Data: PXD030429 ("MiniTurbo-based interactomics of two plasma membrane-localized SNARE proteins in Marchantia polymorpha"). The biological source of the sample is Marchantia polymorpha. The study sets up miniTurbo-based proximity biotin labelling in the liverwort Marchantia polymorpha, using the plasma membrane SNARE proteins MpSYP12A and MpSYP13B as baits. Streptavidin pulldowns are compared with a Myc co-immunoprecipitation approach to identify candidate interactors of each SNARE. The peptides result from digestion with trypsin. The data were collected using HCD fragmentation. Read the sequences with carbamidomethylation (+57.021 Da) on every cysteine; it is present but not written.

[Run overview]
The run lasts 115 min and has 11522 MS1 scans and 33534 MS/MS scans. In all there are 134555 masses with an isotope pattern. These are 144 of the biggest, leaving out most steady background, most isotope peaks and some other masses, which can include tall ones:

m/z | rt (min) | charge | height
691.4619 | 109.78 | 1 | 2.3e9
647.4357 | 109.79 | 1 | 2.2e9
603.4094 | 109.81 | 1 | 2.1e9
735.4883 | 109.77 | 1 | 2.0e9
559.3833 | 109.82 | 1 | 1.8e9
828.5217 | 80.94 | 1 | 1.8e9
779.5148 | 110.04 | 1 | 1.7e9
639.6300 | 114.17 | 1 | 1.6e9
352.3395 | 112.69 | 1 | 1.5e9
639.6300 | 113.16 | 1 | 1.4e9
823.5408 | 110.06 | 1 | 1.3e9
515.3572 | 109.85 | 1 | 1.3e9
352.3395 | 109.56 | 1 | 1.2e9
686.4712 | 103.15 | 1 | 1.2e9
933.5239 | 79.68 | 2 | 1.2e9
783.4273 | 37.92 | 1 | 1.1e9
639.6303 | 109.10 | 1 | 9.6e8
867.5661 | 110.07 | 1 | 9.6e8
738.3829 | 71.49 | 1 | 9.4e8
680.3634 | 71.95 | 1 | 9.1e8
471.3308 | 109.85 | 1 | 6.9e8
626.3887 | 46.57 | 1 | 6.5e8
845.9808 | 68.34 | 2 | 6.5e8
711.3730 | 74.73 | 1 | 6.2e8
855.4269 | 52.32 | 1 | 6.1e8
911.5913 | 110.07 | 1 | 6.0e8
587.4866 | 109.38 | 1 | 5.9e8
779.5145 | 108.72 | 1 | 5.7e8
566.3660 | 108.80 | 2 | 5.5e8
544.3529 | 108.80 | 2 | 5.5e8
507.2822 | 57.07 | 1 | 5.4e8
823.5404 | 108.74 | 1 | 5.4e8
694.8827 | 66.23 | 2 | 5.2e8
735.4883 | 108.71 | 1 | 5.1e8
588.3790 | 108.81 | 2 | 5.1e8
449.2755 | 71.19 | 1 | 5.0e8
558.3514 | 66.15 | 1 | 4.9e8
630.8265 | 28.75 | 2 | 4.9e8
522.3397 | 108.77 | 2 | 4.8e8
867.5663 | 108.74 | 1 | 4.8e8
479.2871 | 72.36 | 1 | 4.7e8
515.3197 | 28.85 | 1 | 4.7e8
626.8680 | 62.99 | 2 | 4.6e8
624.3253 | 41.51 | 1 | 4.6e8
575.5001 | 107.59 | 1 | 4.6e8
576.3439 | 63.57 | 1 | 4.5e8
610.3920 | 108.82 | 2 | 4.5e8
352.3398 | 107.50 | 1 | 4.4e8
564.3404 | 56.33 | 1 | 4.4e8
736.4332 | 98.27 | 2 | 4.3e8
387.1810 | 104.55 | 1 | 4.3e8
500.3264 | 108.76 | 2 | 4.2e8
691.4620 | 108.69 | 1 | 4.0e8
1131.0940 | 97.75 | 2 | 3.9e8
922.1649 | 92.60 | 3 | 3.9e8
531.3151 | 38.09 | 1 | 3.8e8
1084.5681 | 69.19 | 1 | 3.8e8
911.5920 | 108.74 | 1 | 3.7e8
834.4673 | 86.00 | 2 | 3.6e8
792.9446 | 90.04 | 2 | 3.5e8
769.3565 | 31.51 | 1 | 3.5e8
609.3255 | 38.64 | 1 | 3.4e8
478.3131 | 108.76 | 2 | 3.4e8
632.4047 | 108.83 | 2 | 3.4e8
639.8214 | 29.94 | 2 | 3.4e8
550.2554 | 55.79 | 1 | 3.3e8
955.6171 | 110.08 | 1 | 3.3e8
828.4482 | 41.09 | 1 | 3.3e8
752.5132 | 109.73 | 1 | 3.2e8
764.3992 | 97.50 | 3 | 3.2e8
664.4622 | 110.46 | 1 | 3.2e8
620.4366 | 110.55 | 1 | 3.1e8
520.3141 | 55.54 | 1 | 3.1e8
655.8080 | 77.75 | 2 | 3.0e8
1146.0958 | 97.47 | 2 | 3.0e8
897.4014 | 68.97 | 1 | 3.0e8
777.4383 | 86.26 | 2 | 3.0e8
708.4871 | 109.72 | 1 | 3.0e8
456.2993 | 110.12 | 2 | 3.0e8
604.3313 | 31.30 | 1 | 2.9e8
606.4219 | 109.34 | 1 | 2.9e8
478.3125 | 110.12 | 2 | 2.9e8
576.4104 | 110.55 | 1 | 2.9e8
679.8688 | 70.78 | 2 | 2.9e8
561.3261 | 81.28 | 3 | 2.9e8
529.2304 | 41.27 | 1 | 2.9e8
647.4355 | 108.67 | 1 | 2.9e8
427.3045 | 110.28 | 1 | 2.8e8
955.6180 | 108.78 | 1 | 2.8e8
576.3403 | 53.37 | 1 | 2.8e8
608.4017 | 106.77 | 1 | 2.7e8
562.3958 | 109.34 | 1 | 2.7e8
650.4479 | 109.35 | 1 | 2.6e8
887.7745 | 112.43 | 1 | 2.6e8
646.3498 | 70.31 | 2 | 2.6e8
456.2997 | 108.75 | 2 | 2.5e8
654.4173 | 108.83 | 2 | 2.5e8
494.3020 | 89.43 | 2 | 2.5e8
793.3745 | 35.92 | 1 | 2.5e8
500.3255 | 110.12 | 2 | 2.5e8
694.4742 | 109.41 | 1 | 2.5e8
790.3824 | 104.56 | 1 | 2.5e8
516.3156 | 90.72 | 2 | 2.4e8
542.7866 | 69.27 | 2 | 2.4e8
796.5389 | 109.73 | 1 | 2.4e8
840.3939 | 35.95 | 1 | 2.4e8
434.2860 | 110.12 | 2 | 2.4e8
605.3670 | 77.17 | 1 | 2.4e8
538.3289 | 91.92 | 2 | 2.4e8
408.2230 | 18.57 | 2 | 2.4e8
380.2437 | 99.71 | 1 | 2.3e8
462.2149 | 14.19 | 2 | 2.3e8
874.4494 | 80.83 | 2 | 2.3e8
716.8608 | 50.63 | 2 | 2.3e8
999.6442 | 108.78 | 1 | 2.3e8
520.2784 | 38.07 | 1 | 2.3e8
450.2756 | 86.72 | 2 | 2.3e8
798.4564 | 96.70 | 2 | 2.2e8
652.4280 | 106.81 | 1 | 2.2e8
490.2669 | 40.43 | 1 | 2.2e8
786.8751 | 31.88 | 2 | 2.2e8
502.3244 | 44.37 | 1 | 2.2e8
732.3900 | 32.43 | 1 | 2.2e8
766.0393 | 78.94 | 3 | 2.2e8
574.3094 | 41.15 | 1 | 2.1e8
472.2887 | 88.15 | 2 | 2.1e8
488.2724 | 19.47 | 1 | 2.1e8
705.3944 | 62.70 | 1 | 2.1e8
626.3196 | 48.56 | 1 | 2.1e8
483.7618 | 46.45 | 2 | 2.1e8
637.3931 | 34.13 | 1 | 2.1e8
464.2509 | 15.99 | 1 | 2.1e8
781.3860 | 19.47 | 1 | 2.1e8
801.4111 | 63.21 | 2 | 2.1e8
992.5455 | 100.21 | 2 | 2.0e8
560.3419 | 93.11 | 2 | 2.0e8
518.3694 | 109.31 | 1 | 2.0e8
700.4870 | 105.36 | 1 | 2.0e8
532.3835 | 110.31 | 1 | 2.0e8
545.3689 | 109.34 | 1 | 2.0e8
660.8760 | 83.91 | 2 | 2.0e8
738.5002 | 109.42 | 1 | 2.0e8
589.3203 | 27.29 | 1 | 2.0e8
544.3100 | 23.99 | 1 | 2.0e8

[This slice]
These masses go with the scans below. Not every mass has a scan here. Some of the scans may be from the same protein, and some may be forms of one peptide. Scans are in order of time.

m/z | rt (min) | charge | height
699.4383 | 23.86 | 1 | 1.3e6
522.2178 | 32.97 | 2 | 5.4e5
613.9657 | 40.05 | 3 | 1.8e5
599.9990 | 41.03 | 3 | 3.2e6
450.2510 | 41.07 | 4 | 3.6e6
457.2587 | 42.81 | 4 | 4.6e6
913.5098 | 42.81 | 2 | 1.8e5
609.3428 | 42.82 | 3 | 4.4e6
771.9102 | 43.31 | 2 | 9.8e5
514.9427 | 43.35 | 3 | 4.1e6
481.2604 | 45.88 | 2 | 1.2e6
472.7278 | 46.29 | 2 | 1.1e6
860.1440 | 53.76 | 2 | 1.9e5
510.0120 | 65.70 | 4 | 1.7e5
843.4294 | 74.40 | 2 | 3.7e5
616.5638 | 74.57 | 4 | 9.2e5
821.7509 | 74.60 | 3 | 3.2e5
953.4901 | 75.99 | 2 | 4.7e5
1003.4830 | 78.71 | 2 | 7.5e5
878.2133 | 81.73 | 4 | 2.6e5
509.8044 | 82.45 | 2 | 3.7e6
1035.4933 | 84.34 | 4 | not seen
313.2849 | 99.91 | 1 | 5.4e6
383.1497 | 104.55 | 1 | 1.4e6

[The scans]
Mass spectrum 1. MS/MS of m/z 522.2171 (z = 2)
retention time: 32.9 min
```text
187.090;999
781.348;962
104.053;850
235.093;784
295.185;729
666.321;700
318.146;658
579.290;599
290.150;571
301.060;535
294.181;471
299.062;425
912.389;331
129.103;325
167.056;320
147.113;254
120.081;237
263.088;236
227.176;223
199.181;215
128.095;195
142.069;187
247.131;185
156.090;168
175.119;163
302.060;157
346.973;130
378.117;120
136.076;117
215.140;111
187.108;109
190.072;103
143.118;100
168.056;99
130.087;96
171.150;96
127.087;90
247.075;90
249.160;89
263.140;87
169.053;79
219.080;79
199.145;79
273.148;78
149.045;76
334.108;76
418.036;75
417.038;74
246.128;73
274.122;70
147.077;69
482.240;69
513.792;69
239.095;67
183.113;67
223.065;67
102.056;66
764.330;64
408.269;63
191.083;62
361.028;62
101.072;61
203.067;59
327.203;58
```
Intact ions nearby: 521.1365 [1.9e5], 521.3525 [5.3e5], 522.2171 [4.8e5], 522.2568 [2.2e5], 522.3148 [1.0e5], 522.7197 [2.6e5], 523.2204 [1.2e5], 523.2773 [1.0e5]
First choice: MMDSPYSGR 0.99
Source protein: Uncharacterized protein (Mp_3g17240, A0AAF6B1R3)
Labelled peaks:
| m/z | ion |
|---|---|
| 104.05 | imm(M) |
| 136.08 | imm(Y) |
| 175.12 | y1+ |
| 235.09 | a2+ |
| 263.09 | b2+ |
| 290.15 | y5++ |
| 334.11 | internal-MDS |
| 378.12 | b3+ |
| 482.24 | y4+ |
| 579.29 | y5+ |
| 666.32 | y6+ |
| 781.35 | y7+ |
| 912.39 | y8+ |

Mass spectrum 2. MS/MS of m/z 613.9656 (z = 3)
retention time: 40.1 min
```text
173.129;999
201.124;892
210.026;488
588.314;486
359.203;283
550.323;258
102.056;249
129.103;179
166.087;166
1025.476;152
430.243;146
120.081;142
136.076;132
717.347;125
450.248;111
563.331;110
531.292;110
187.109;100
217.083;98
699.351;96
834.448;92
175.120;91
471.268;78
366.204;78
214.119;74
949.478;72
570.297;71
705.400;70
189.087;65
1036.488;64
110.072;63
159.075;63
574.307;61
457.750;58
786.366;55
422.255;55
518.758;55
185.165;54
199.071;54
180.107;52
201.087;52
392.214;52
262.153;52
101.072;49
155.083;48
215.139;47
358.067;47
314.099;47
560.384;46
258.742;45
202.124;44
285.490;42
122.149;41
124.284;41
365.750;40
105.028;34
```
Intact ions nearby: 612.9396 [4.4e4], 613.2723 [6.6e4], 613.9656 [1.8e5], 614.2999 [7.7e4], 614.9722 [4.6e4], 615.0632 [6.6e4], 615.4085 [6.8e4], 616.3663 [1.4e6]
First choice: VNVHIAAEDSSEGTAPSR 0.99
Source protein: Polymerase nucleotidyl transferase domain-containing protein (Mp_3g18860, A0AAF6B2C2)
Labelled peaks:
| m/z | ion |
|---|---|
| 102.06 | imm(E) |
| 110.07 | imm(H) |
| 175.12 | y1+ |
| 180.11 | y3++ |
| 214.12 | b2+ |
| 262.15 | y2+ |
| 359.20 | y3+ |
| 422.26 | a4+ |
| 430.24 | y4+ |
| 450.25 | b4+ |
| 518.76 | b10++ |
| 531.29 | y5+ |
| 563.33 | b5+ |
| 570.30 | y6-H2O+ |
| 588.31 | y6+ |
| 699.35 | y7-H2O+ |
| 705.40 | b7+ |
| 717.35 | y7+ |
| 786.37 | y8-H2O+ |
| 834.45 | b8+ |
| 949.48 | b9+ |

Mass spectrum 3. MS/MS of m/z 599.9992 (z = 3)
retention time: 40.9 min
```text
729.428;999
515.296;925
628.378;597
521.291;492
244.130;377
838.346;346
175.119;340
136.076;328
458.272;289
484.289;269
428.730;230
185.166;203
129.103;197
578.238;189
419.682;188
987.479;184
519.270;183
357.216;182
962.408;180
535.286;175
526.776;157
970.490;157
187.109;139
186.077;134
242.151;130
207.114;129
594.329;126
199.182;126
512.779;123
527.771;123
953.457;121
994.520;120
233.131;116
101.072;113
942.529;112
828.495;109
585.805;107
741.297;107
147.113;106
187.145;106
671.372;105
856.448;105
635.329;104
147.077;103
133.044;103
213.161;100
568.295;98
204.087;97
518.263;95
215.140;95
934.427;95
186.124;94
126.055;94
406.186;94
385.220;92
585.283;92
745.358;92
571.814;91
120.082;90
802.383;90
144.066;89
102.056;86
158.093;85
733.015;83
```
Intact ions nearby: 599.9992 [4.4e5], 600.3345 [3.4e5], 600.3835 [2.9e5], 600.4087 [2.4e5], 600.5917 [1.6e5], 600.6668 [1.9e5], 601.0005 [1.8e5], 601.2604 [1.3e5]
First choice: VREVKEDNVTLGPSVR 0.99
Source protein: 40S ribosomal protein S14 (AXG93_2167s1260, A0A176W5Q9)
Labelled peaks:
| m/z | ion |
|---|---|
| 102.06 | imm(E) |
| 158.09 | y1-NH3+ |
| 175.12 | y1+ |
| 187.11 | internal-SV |
| 187.15 | internal-TL-CO |
| 215.14 | internal-TL |
| 357.22 | internal-EVK |
| 385.22 | b3+ |
| 428.73 | b7++ |
| 458.27 | y4+ |
| 484.29 | b4+ |
| 515.30 | y5+ |
| 526.78 | b9-NH3++ |
| 535.29 | b9++ |
| 585.81 | b10++ |
| 594.33 | precursor-NH3+++ |
| 628.38 | y6+ |
| 729.43 | y7+ |
| 828.50 | y8+ |
| 856.45 | b7+ |
| 942.53 | y9+ |
| 970.49 | b8+ |
Probably co-isolated: RFNTPEGCPYGDACR/3 at m/z 600.59, with y3+ 406.19, b4+ 519.27, y5+ 578.24, y6+ 741.30, b7+ 802.38

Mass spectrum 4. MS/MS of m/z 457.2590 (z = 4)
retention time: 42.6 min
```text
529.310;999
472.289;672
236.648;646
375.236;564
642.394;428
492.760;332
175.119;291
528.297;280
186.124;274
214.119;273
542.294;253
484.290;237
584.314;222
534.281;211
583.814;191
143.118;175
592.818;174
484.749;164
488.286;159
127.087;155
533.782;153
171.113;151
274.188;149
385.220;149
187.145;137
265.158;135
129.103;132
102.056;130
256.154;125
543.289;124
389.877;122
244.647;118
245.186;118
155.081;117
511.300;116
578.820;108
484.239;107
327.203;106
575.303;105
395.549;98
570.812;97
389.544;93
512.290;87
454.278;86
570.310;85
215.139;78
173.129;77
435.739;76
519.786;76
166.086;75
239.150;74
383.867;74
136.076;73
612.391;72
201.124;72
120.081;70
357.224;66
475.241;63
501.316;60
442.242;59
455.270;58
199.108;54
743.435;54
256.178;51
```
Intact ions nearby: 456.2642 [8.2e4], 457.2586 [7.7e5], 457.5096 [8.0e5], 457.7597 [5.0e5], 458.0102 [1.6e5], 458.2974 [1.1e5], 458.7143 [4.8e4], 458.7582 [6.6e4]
First choice: VREVKEENVTLGPTVR 0.99
Source protein: a variant or close relative of 40S ribosomal protein S14 (AXG93_2167s1260, A0A176W5Q9)
Labelled peaks:
| m/z | ion |
|---|---|
| 102.06 | imm(E) |
| 127.09 | internal-GP-CO |
| 143.12 | internal-LG-CO |
| 155.08 | internal-GP |
| 171.11 | internal-LG |
| 173.13 | internal-VT-CO |
| 175.12 | y1+ |
| 186.12 | internal-NV-CO |
| 187.15 | internal-TL-CO |
| 199.11 | internal-PT |
| 201.12 | internal-VT |
| 214.12 | internal-NV |
| 215.14 | internal-TL |
| 236.65 | y4++ |
| 239.15 | b2-NH3+ |
| 256.15 | y5-H2O++ |
| 256.18 | b2+ |
| 265.16 | y5++ |
| 274.19 | y2+ |
| 357.22 | a3+ |
| 375.24 | y3+ |
| 385.22 | b3+ |
| 395.55 | b10+++ |
| 435.74 | b7++ |
| 454.28 | y4-H2O+ |
| 472.29 | y4+ |
| 484.29 | b4+ |
| 492.76 | b8++ |
| 511.30 | y5-H2O+ |
| 529.31 | y5+ |
| 533.78 | b9-NH3++ |
| 542.29 | b9++ |
| 583.81 | b10-H2O++ |
| 584.31 | b10-H2O++ iso1 |
| 592.82 | b10++ |
| 642.39 | y6+ |
| 743.44 | y7+ |

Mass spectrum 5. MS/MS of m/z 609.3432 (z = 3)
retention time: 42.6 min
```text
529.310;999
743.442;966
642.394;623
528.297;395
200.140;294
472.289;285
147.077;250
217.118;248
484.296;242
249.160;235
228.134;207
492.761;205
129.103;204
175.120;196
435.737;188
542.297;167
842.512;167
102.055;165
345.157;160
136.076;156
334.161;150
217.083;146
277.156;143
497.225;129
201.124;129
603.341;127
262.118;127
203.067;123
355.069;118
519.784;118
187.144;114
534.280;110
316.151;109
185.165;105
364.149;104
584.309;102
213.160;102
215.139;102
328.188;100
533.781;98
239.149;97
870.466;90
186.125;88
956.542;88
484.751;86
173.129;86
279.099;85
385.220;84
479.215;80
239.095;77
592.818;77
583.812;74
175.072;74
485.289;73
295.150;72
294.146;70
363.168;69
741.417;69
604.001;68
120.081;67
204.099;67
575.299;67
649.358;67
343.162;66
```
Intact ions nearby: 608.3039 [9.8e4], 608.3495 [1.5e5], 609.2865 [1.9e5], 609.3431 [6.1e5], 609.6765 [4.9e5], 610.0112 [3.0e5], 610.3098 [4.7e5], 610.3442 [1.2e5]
Same neutral mass as scan 4, at another charge and at about the same time. The peaks in common include scan 4's b8++, b9++, b10++, y1+, y4+, y5+, y6+ and y7+.
First choice: VREVKEENVTLGPTVR 0.99
Source protein: a variant or close relative of 40S ribosomal protein S14 (AXG93_2167s1260, A0A176W5Q9)
Labelled peaks:
| m/z | ion |
|---|---|
| 102.06 | imm(E) |
| 120.08 | b2-NH3++ |
| 173.13 | internal-VT-CO |
| 175.12 | y1+ |
| 187.14 | internal-TL-CO |
| 201.12 | internal-VT |
| 215.14 | internal-TL |
| 228.13 | y4-NH3++ |
| 239.15 | b2-NH3+ |
| 343.16 | internal-ENV |
| 385.22 | b3+ |
| 435.74 | b7++ |
| 472.29 | y4+ |
| 492.76 | b8++ |
| 529.31 | y5+ |
| 533.78 | b9-NH3++ |
| 534.28 | b9-NH3++ iso1 |
| 542.30 | b9++ |
| 583.81 | b10-H2O++ |
| 584.31 | b10-NH3++ |
| 592.82 | b10++ |
| 603.34 | precursor-H2O+++ |
| 642.39 | y6+ |
| 649.36 | b11++ |
| 741.42 | b6+ |
| 743.44 | y7+ |
| 842.51 | y8+ |
| 870.47 | b7+ |
| 956.54 | y9+ |

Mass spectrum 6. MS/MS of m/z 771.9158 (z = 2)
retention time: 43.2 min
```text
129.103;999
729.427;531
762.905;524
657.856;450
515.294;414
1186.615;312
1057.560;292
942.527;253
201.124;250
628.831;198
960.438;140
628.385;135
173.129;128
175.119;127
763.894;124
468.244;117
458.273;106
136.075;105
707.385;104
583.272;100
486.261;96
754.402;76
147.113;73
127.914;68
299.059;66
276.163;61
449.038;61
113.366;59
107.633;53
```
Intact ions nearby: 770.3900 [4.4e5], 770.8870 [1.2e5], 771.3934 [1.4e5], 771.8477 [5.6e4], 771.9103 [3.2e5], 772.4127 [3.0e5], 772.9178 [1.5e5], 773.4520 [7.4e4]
Compared with scan 3, this peptide measures about 255.16 Da lighter. The peaks in common include that scan's y1+, y4+, y5+, y6+, y7+ and y9+.
First choice: EVKEDNVTLGPSVR 0.90
Source protein: 40S ribosomal protein S14 (AXG93_2167s1260, A0A176W5Q9)
Labelled peaks:
| m/z | ion |
|---|---|
| 175.12 | y1+ |
| 201.12 | a2+ |
| 458.27 | y4+ |
| 468.24 | b4-H2O+ |
| 486.26 | b4+ |
| 515.29 | y5+ |
| 583.27 | b5-H2O+ |
| 628.39 | y6+ |
| 657.86 | y12++ |
| 707.39 | y13++ |
| 729.43 | y7+ |
| 762.91 | precursor-H2O++ |
| 942.53 | y9+ |
| 1057.56 | y10+ |
| 1186.62 | y11+ |

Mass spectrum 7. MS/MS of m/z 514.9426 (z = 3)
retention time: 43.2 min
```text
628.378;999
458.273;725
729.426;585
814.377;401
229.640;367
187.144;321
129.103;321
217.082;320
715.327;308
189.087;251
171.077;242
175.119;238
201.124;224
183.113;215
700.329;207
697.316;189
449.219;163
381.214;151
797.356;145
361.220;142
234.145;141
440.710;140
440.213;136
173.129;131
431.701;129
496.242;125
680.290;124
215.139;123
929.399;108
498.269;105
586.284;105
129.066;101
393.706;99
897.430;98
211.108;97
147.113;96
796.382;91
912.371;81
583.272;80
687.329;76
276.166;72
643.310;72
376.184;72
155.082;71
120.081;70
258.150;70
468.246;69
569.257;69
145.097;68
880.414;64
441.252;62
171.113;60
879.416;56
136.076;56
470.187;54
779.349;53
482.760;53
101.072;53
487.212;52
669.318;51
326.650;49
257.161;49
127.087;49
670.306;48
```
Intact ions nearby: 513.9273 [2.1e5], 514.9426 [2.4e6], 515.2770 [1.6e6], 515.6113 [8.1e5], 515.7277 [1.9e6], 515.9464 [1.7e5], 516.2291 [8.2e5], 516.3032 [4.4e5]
The same neutral mass as scan 6, at another charge and at about the same time. Recurring here: scan 6's y1+, y4+, y6+ and y7+.
First choice: EVKEDNVTLGPSVR 0.99
Source protein: 40S ribosomal protein S14 (AXG93_2167s1260, A0A176W5Q9)
Labelled peaks:
| m/z | ion |
|---|---|
| 127.09 | internal-GP-CO |
| 155.08 | internal-GP |
| 171.11 | internal-LG |
| 175.12 | y1+ |
| 187.14 | internal-TL-CO |
| 201.12 | a2+ |
| 211.11 | b2-H2O+ |
| 215.14 | internal-TL |
| 229.64 | y4++ |
| 257.16 | y2-NH3+ |
| 258.15 | y5++ |
| 361.22 | y3+ |
| 449.22 | b8-H2O++ |
| 458.27 | y4+ |
| 468.25 | b4-H2O+ |
| 487.21 | internal-KEDN |
| 498.27 | y5-NH3+ |
| 583.27 | b5-H2O+ |
| 628.38 | y6+ |
| 687.33 | a6+ |
| 697.32 | b6-H2O+ |
| 715.33 | b6+ |
| 729.43 | y7+ |
| 796.38 | b7-H2O+ |
| 897.43 | b8-H2O+ |

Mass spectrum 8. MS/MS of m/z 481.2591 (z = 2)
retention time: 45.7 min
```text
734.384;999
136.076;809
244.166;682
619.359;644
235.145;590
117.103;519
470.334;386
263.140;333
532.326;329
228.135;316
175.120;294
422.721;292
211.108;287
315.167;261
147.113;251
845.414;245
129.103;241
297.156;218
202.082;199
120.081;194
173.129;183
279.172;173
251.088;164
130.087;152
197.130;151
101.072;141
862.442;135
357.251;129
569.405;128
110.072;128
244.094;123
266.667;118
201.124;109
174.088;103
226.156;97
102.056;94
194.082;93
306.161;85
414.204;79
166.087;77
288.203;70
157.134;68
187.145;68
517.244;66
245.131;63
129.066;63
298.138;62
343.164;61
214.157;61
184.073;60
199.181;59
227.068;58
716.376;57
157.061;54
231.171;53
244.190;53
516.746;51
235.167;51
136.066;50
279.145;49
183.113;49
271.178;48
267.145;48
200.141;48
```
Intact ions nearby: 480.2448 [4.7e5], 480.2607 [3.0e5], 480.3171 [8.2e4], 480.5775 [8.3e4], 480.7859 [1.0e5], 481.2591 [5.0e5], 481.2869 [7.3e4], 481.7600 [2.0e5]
First choice: VQDSPFLR 0.99
Source protein: Uncharacterized protein (Mp_3g17240, A0AAF6B1R3)
Labelled peaks:
| m/z | ion |
|---|---|
| 101.07 | imm(Q) |
| 120.08 | imm(F) |
| 175.12 | y1+ |
| 200.14 | a2+ |
| 211.11 | b2-NH3+ |
| 228.14 | b2+ |
| 266.67 | y4++ |
| 271.18 | y2-NH3+ |
| 288.20 | y2+ |
| 315.17 | a3+ |
| 343.16 | b3+ |
| 422.72 | y7-H2O++ |
| 532.33 | y4+ |
| 619.36 | y5+ |
| 716.38 | y6-H2O+ |
| 734.38 | y6+ |
| 845.41 | y7-NH3+ |
| 862.44 | y7+ |

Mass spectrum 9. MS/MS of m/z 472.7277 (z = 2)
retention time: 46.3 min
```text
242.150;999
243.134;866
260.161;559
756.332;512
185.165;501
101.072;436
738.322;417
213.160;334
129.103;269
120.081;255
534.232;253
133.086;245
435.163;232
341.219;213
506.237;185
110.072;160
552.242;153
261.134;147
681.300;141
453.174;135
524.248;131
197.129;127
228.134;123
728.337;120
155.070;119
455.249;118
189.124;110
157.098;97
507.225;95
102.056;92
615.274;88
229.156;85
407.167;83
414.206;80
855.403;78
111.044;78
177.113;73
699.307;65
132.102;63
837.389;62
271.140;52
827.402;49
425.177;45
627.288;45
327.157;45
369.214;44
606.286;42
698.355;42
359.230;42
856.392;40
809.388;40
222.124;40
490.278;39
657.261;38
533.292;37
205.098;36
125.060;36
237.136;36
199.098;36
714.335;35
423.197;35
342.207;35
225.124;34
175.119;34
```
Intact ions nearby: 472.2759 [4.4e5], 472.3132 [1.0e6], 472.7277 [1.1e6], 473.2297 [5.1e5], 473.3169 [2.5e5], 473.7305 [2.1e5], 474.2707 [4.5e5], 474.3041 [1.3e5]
First choice: EGEHVFGVA 0.99
Source protein: 40S ribosomal protein S14 (AXG93_2167s1260, A0A176W5Q9)
Labelled peaks:
| m/z | ion |
|---|---|
| 102.06 | a1+ |
| 110.07 | imm(H) |
| 120.08 | imm(F) |
| 189.12 | y2+ |
| 228.13 | y3-H2O+ |
| 423.20 | internal-GEHV |
| 425.18 | a4+ |
| 435.16 | b4-H2O+ |
| 453.17 | b4+ |
| 524.25 | a5+ |
| 534.23 | b5-H2O+ |
| 552.24 | b5+ |
| 681.30 | b6-H2O+ |
| 699.31 | b6+ |
| 728.34 | a7+ |
| 738.32 | b7-H2O+ |
| 756.33 | b7+ |
| 827.40 | a8+ |
| 837.39 | b8-H2O+ |
| 855.40 | b8+ |

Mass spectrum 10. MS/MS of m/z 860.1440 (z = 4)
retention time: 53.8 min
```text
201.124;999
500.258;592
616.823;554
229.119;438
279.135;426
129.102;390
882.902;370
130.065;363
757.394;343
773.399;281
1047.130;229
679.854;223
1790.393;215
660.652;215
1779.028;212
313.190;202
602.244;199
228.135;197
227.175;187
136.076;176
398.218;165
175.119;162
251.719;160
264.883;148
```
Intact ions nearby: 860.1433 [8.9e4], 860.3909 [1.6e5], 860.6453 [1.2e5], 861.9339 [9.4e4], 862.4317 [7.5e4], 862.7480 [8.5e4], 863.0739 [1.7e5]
First choice: DLASNDFHGSELGDSKSNSEDYPSKGTVPGGNR 0.60
Source protein: Polymerase nucleotidyl transferase domain-containing protein (Mp_3g18860, A0AAF6B2C2), if the peptide is right
Labelled peaks:
| m/z | ion |
|---|---|
| 136.08 | imm(Y) |
| 175.12 | y1+ |
| 201.12 | a2+ |
| 229.12 | b2+ |
| 313.19 | internal-PSK |
| 500.26 | y5+ |
| 616.82 | y12++ |
| 660.65 | y19+++ |
| 757.39 | y8+ |
| 882.90 | y17++ |

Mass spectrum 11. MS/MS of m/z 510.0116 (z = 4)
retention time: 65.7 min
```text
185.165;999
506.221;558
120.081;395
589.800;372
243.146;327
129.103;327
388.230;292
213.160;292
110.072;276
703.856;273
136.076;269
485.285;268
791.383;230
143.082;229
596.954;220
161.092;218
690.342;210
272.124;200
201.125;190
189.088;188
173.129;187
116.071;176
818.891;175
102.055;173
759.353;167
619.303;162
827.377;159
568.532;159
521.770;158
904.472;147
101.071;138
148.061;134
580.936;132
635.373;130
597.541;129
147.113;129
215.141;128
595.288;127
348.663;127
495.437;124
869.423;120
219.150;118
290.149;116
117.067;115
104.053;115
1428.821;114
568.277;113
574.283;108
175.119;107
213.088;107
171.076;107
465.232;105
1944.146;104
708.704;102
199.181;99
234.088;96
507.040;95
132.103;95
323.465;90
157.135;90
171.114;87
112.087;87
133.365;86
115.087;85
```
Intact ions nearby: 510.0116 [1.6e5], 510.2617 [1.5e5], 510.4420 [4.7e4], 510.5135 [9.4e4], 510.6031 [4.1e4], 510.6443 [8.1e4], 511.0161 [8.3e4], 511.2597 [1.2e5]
First choice: VLSTTEIDHHLTAISERD 0.99
Source protein: Proteasome subunit alpha type (AXG93_2269s1170, A0A176VLW7)
Labelled peaks:
| m/z | ion |
|---|---|
| 102.06 | imm(E) |
| 110.07 | imm(H) |
| 112.09 | imm(R-NH3) |
| 185.17 | a2+ |
| 213.16 | b2+ |
| 290.15 | y2+ |
| 506.22 | y4+ |
| 589.80 | y10++ |
| 619.30 | y5+ |
| 690.34 | y6+ |
| 703.86 | y12++ |
| 791.38 | y7+ |
| 818.89 | y14++ |
| 869.42 | y15++ |
| 904.47 | y8+ |

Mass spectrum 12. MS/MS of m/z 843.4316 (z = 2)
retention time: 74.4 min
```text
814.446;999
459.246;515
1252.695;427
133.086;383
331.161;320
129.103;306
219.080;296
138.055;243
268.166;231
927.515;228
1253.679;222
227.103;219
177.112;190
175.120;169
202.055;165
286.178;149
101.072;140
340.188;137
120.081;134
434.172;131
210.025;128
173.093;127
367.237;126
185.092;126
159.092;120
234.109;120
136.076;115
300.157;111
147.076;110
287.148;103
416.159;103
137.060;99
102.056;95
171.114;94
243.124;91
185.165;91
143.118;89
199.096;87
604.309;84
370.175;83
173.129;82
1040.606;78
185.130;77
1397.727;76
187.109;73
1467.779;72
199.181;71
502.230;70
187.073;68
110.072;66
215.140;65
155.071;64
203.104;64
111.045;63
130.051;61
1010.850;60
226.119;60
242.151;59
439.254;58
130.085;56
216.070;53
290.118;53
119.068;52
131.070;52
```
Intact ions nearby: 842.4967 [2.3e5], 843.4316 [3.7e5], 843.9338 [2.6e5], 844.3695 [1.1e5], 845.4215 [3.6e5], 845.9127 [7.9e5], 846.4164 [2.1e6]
First choice: AM(+15.99)AGSPDLIPISGEVGR 0.99
Source protein: Ig-like domain-containing protein (MARPO_0023s0068, A0A2R6XCJ3)
Labelled peaks:
| m/z | ion |
|---|---|
| 102.06 | imm(E) |
| 175.12 | y1+ |
| 219.08 | b2+ |
| 226.12 | b3-CH4SO+ |
| 290.12 | b3+ |
| 370.18 | b5-CH4SO+ |
| 416.16 | b5-H2O+ |
| 434.17 | b5+ |
| 439.25 | internal-PDLI |
| 604.31 | y6+ |
| 814.45 | y8+ |
| 1040.61 | y10+ |
| 1252.70 | y12+ |
| 1467.78 | y15+ |

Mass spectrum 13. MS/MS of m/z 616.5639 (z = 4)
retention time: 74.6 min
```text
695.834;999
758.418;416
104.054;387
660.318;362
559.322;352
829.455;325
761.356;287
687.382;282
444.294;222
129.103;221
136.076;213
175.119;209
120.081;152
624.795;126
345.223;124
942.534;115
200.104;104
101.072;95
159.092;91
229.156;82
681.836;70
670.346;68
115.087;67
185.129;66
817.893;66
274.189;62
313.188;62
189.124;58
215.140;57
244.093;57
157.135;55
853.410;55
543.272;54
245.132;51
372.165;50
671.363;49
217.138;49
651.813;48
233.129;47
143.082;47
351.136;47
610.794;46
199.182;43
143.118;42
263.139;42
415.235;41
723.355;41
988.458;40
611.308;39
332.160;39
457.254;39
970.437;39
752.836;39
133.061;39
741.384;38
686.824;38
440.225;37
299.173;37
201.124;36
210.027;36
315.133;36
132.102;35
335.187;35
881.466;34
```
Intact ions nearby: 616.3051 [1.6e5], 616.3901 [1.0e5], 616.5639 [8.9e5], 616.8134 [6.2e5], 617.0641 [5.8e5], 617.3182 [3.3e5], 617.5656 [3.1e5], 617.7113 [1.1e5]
First choice: VKADRDESSPYAAMLAAQDVAVR 0.99
Source protein: 40S ribosomal protein S14 (AXG93_2167s1260, A0A176W5Q9)
Labelled peaks:
| m/z | ion |
|---|---|
| 101.07 | imm(Q) |
| 104.05 | imm(M) |
| 115.09 | internal-AA-CO |
| 136.08 | imm(Y) |
| 143.08 | internal-AA |
| 157.14 | internal-LA-CO |
| 175.12 | y1+ |
| 185.13 | internal-LA |
| 200.10 | internal-AQ |
| 217.14 | internal-ML-CO |
| 244.09 | internal-QD |
| 245.13 | internal-ML |
| 274.19 | y2+ |
| 315.13 | internal-AQD |
| 332.16 | internal-PYA |
| 335.19 | y6-H2O++ |
| 345.22 | y3+ |
| 415.24 | y8++ |
| 444.29 | y4+ |
| 543.27 | b10++ |
| 559.32 | y5+ |
| 624.80 | b11++ |
| 651.81 | b12-NH3++ |
| 660.32 | b12++ |
| 670.35 | y6-NH3+ |
| 686.82 | b13-H2O++ |
| 687.38 | y6+ |
| 695.83 | b13++ |
| 741.38 | y7-NH3+ |
| 752.84 | b14-NH3++ |
| 758.42 | y7+ |
| 761.36 | b14++ |
| 817.89 | b15++ |
| 829.46 | y8+ |
| 853.41 | b16++ |
| 942.53 | y9+ |
| 988.46 | b9+ |

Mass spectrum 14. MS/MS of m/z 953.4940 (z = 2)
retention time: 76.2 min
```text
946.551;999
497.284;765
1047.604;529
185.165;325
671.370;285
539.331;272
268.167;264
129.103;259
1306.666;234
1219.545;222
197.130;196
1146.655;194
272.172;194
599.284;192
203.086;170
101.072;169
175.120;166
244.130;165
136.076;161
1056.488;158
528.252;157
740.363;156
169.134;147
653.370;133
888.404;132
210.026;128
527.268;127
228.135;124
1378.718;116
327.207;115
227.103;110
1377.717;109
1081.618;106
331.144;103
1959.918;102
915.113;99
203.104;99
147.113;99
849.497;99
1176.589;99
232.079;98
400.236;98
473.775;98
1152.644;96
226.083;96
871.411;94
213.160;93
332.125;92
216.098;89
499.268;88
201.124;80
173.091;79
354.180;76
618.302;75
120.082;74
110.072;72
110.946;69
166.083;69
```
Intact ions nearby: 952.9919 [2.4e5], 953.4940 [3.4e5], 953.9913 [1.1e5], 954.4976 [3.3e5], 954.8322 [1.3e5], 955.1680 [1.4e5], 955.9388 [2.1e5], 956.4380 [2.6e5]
First choice: MAEPVACVTPPVNPGLPR via the M+1 peak 0.99
Source protein: Ig-like domain-containing protein (MARPO_0023s0068, A0A2R6XCJ3)
Labelled peaks:
| m/z | ion |
|---|---|
| 175.12 | y1+ |
| 203.09 | b2+ |
| 268.17 | internal-PVA |
| 272.17 | y2+ |
| 331.14 | internal-VAC |
| 332.13 | b3+ |
| 473.78 | y9++ |
| 527.27 | internal-PVACV |
| 528.25 | b5+ |
| 539.33 | y5+ |
| 599.28 | b6+ |
| 653.37 | y6+ |
| 849.50 | y8+ |
| 946.55 | y9+ |
| 1047.60 | y10+ |
| 1056.49 | b10+ |
| 1146.66 | y11+ |
| 1377.72 | y13+ |
| 1378.72 | y13+ iso1 |

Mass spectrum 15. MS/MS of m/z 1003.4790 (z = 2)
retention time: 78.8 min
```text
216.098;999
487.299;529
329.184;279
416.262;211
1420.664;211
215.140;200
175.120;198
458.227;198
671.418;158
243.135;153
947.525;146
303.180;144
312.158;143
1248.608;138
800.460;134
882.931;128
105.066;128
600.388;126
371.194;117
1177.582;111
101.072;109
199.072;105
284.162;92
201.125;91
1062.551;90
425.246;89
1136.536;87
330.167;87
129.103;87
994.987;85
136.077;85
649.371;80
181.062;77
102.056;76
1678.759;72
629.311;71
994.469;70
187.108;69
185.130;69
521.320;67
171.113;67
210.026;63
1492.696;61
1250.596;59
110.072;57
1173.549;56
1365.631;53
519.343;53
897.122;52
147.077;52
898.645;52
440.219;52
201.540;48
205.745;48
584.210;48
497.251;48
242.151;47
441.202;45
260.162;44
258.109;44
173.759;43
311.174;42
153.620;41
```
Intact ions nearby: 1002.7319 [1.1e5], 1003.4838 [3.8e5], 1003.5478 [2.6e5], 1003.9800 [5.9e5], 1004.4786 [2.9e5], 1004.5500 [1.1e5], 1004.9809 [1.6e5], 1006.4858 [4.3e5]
First choice: SQLEQGDADDFEAIALQR 0.99
Source protein: Ig-like domain-containing protein (MARPO_0023s0068, A0A2R6XCJ3)
Labelled peaks:
| m/z | ion |
|---|---|
| 101.07 | imm(Q) |
| 102.06 | imm(E) |
| 175.12 | y1+ |
| 185.13 | internal-AI |
| 199.07 | b2-NH3+ |
| 215.14 | internal-LE-CO |
| 216.10 | b2+ |
| 242.15 | internal-QL |
| 243.14 | internal-LE |
| 258.11 | internal-EQ |
| 303.18 | y2+ |
| 311.17 | b3-H2O+ |
| 312.16 | b3-NH3+ |
| 329.18 | b3+ |
| 371.19 | internal-QLE |
| 416.26 | y3+ |
| 440.22 | b4-H2O+ |
| 441.20 | b4-NH3+ |
| 458.23 | b4+ |
| 487.30 | y4+ |
| 600.39 | y5+ |
| 671.42 | y6+ |
| 800.46 | y7+ |
| 947.53 | y8+ |
| 994.47 | precursor-H2O++ |
| 1062.55 | y9+ |
| 1177.58 | y10+ |
| 1248.61 | y11+ |
| 1420.66 | y13+ |

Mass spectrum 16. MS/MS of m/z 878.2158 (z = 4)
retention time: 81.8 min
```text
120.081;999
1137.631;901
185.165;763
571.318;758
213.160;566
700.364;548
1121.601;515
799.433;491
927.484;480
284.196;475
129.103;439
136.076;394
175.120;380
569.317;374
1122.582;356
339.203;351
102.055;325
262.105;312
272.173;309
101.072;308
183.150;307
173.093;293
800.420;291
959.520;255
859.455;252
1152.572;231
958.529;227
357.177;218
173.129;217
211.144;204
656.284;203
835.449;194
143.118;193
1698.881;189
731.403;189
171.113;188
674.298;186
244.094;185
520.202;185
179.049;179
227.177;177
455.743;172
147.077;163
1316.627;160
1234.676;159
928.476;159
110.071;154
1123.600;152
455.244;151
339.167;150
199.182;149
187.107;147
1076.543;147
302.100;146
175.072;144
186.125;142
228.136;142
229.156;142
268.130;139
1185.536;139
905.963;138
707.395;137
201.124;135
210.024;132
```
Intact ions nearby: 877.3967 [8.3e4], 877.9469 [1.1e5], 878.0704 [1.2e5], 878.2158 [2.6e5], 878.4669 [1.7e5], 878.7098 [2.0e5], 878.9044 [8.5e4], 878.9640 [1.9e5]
First choice: LVAVYTPIREDGVEGVPTSASTEPIQVEPEVAR via the M+1 peak 0.90
Source protein: Ig-like domain-containing protein (MARPO_0023s0068, A0A2R6XCJ3)
Labelled peaks:
| m/z | ion |
|---|---|
| 101.07 | imm(Q) |
| 102.06 | imm(E) |
| 136.08 | imm(Y) |
| 143.12 | internal-VA-CO |
| 171.11 | internal-VA |
| 175.12 | y1+ |
| 183.15 | internal-PI-CO |
| 185.17 | a2+ |
| 211.14 | internal-PI |
| 213.16 | b2+ |
| 228.14 | internal-QV |
| 284.20 | b3+ |
| 302.10 | internal-EDG |
| 339.17 | internal-QVE-H2O |
| 339.20 | internal-PIQ |
| 357.18 | internal-QVE |
| 455.24 | y8-H2O++ |
| 455.74 | y8-NH3++ |
| 569.32 | y10++ |
| 571.32 | y5+ |
| 700.36 | y6+ |
| 707.40 | b13++ |
| 799.43 | y7+ |
| 800.42 | b15++ |
| 905.96 | y17++ |
| 927.48 | y8+ |
| 1137.63 | y10+ |
| 1698.88 | b16+ |

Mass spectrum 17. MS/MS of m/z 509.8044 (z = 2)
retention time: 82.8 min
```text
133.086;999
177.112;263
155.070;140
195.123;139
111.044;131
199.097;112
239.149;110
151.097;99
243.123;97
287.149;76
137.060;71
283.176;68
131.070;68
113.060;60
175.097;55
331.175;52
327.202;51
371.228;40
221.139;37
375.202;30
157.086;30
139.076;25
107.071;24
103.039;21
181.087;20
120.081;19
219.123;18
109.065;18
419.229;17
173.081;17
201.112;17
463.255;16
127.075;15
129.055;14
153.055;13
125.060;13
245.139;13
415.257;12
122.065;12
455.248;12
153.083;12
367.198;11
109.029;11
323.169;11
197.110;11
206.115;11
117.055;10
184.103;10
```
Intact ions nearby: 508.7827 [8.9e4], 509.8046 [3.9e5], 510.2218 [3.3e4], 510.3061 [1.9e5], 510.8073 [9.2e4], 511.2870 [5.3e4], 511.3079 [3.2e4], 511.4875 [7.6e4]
First choice: unassigned

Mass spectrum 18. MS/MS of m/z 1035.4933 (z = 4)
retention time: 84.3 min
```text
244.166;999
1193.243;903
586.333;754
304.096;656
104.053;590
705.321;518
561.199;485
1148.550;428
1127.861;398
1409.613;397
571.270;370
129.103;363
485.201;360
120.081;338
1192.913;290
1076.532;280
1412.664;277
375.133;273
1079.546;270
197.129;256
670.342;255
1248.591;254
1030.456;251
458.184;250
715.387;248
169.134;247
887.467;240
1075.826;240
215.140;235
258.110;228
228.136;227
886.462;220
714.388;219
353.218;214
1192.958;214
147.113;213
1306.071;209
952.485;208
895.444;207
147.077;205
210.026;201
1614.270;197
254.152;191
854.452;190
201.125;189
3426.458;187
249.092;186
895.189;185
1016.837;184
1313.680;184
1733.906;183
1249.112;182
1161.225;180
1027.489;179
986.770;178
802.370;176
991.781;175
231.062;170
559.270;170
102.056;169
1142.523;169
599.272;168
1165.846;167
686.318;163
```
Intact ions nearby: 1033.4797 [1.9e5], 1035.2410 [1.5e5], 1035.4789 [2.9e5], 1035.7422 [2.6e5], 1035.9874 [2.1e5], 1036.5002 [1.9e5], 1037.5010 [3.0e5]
First choice: DGMAGEPVGVTSDVVIDAEPEGKDLFVPECHEDVEAVPK via the M+2 peak 0.60
Source protein: Ig-like domain-containing protein (MARPO_0023s0068, A0A2R6XCJ3), if the peptide is right
Labelled peaks:
| m/z | ion |
|---|---|
| 102.06 | imm(E) |
| 104.05 | imm(M) |
| 120.08 | imm(F) |
| 129.10 | y1-H2O+ |
| 147.11 | y1+ |
| 244.17 | y2+ |
| 254.15 | internal-PVG |
| 258.11 | internal-AGE |
| 304.10 | b3+ |
| 353.22 | internal-PVGV |
| 375.13 | b4+ |
| 561.20 | b6+ |
| 705.32 | y12++ |
| 886.46 | y8+ |
| 887.47 | y8+ iso1 |
| 1165.85 | b33+++ |
| 1192.91 | y33+++ |
| 1193.24 | y33+++ iso1 |
| 1409.61 | y12+ |

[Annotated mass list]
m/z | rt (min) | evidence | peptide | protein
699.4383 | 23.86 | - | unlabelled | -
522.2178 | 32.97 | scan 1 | MMDSPYSGR | Uncharacterized protein (A0AAF6B1R3)
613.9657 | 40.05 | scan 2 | VNVHIAAEDSSEGTAPSR | Polymerase nucleotidyl transferase domain-containing protein (A0AAF6B2C2)
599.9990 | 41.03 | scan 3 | VREVKEDNVTLGPSVR | 40S ribosomal protein S14 (A0A176W5Q9)
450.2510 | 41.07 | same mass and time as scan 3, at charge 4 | VREVKEDNVTLGPSVR | 40S ribosomal protein S14 (A0A176W5Q9)
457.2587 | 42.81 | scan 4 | VREVKEENVTLGPTVR | a variant or close relative of 40S ribosomal protein S14 (A0A176W5Q9)
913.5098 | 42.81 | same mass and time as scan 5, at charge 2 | VREVKEENVTLGPTVR | a variant or close relative of 40S ribosomal protein S14 (A0A176W5Q9)
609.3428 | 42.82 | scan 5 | VREVKEENVTLGPTVR | a variant or close relative of 40S ribosomal protein S14 (A0A176W5Q9)
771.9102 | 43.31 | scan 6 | EVKEDNVTLGPSVR | 40S ribosomal protein S14 (A0A176W5Q9)
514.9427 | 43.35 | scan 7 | EVKEDNVTLGPSVR | 40S ribosomal protein S14 (A0A176W5Q9)
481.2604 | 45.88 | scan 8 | VQDSPFLR | Uncharacterized protein (A0AAF6B1R3)
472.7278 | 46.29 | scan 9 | EGEHVFGVA | 40S ribosomal protein S14 (A0A176W5Q9)
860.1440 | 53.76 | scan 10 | DLASNDFHGSELGDSKSNSEDYPSKGTVPGGNR (uncertain) | Polymerase nucleotidyl transferase domain-containing protein (A0AAF6B2C2), if the peptide is right
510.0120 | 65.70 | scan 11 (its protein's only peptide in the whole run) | VLSTTEIDHHLTAISERD | Proteasome subunit alpha type (A0A176VLW7) (rests on one peptide)
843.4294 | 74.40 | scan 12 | AM(+15.99)AGSPDLIPISGEVGR | Ig-like domain-containing protein (A0A2R6XCJ3)
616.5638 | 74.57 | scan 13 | VKADRDESSPYAAMLAAQDVAVR | 40S ribosomal protein S14 (A0A176W5Q9)
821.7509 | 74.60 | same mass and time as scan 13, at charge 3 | VKADRDESSPYAAMLAAQDVAVR | 40S ribosomal protein S14 (A0A176W5Q9)
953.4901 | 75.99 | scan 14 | MAEPVACVTPPVNPGLPR via the M+1 peak | Ig-like domain-containing protein (A0A2R6XCJ3)
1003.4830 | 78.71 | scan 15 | SQLEQGDADDFEAIALQR | Ig-like domain-containing protein (A0A2R6XCJ3)
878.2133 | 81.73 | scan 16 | LVAVYTPIREDGVEGVPTSASTEPIQVEPEVAR via the M+1 peak | Ig-like domain-containing protein (A0A2R6XCJ3)
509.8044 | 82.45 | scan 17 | unlabelled | -
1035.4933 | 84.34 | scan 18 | DGMAGEPVGVTSDVVIDAEPEGKDLFVPECHEDVEAVPK via the M+2 peak (uncertain) | Ig-like domain-containing protein (A0A2R6XCJ3), if the peptide is right
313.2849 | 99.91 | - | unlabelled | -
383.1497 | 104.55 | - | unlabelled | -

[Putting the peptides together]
- Scans 1 and 8: 2 peptides of Uncharacterized protein (Mp_3g17240, A0AAF6B1R3). These scans cover residues 10-26 of its 273 residues.
- Scans 3, 4, 5, 6, 7, 9 and 13: 5 peptides of 40S ribosomal protein S14 (AXG93_2167s1260, A0A176W5Q9) or of its close relatives.
- Scans 12, 14, 15 and 16: 4 peptides of Ig-like domain-containing protein (MARPO_0023s0068, A0A2R6XCJ3). These scans cover residues 1597-1614, 1642-1659, 1696-1712 and 1725-1757 of its 1885 residues. Scan 18 may belong here too.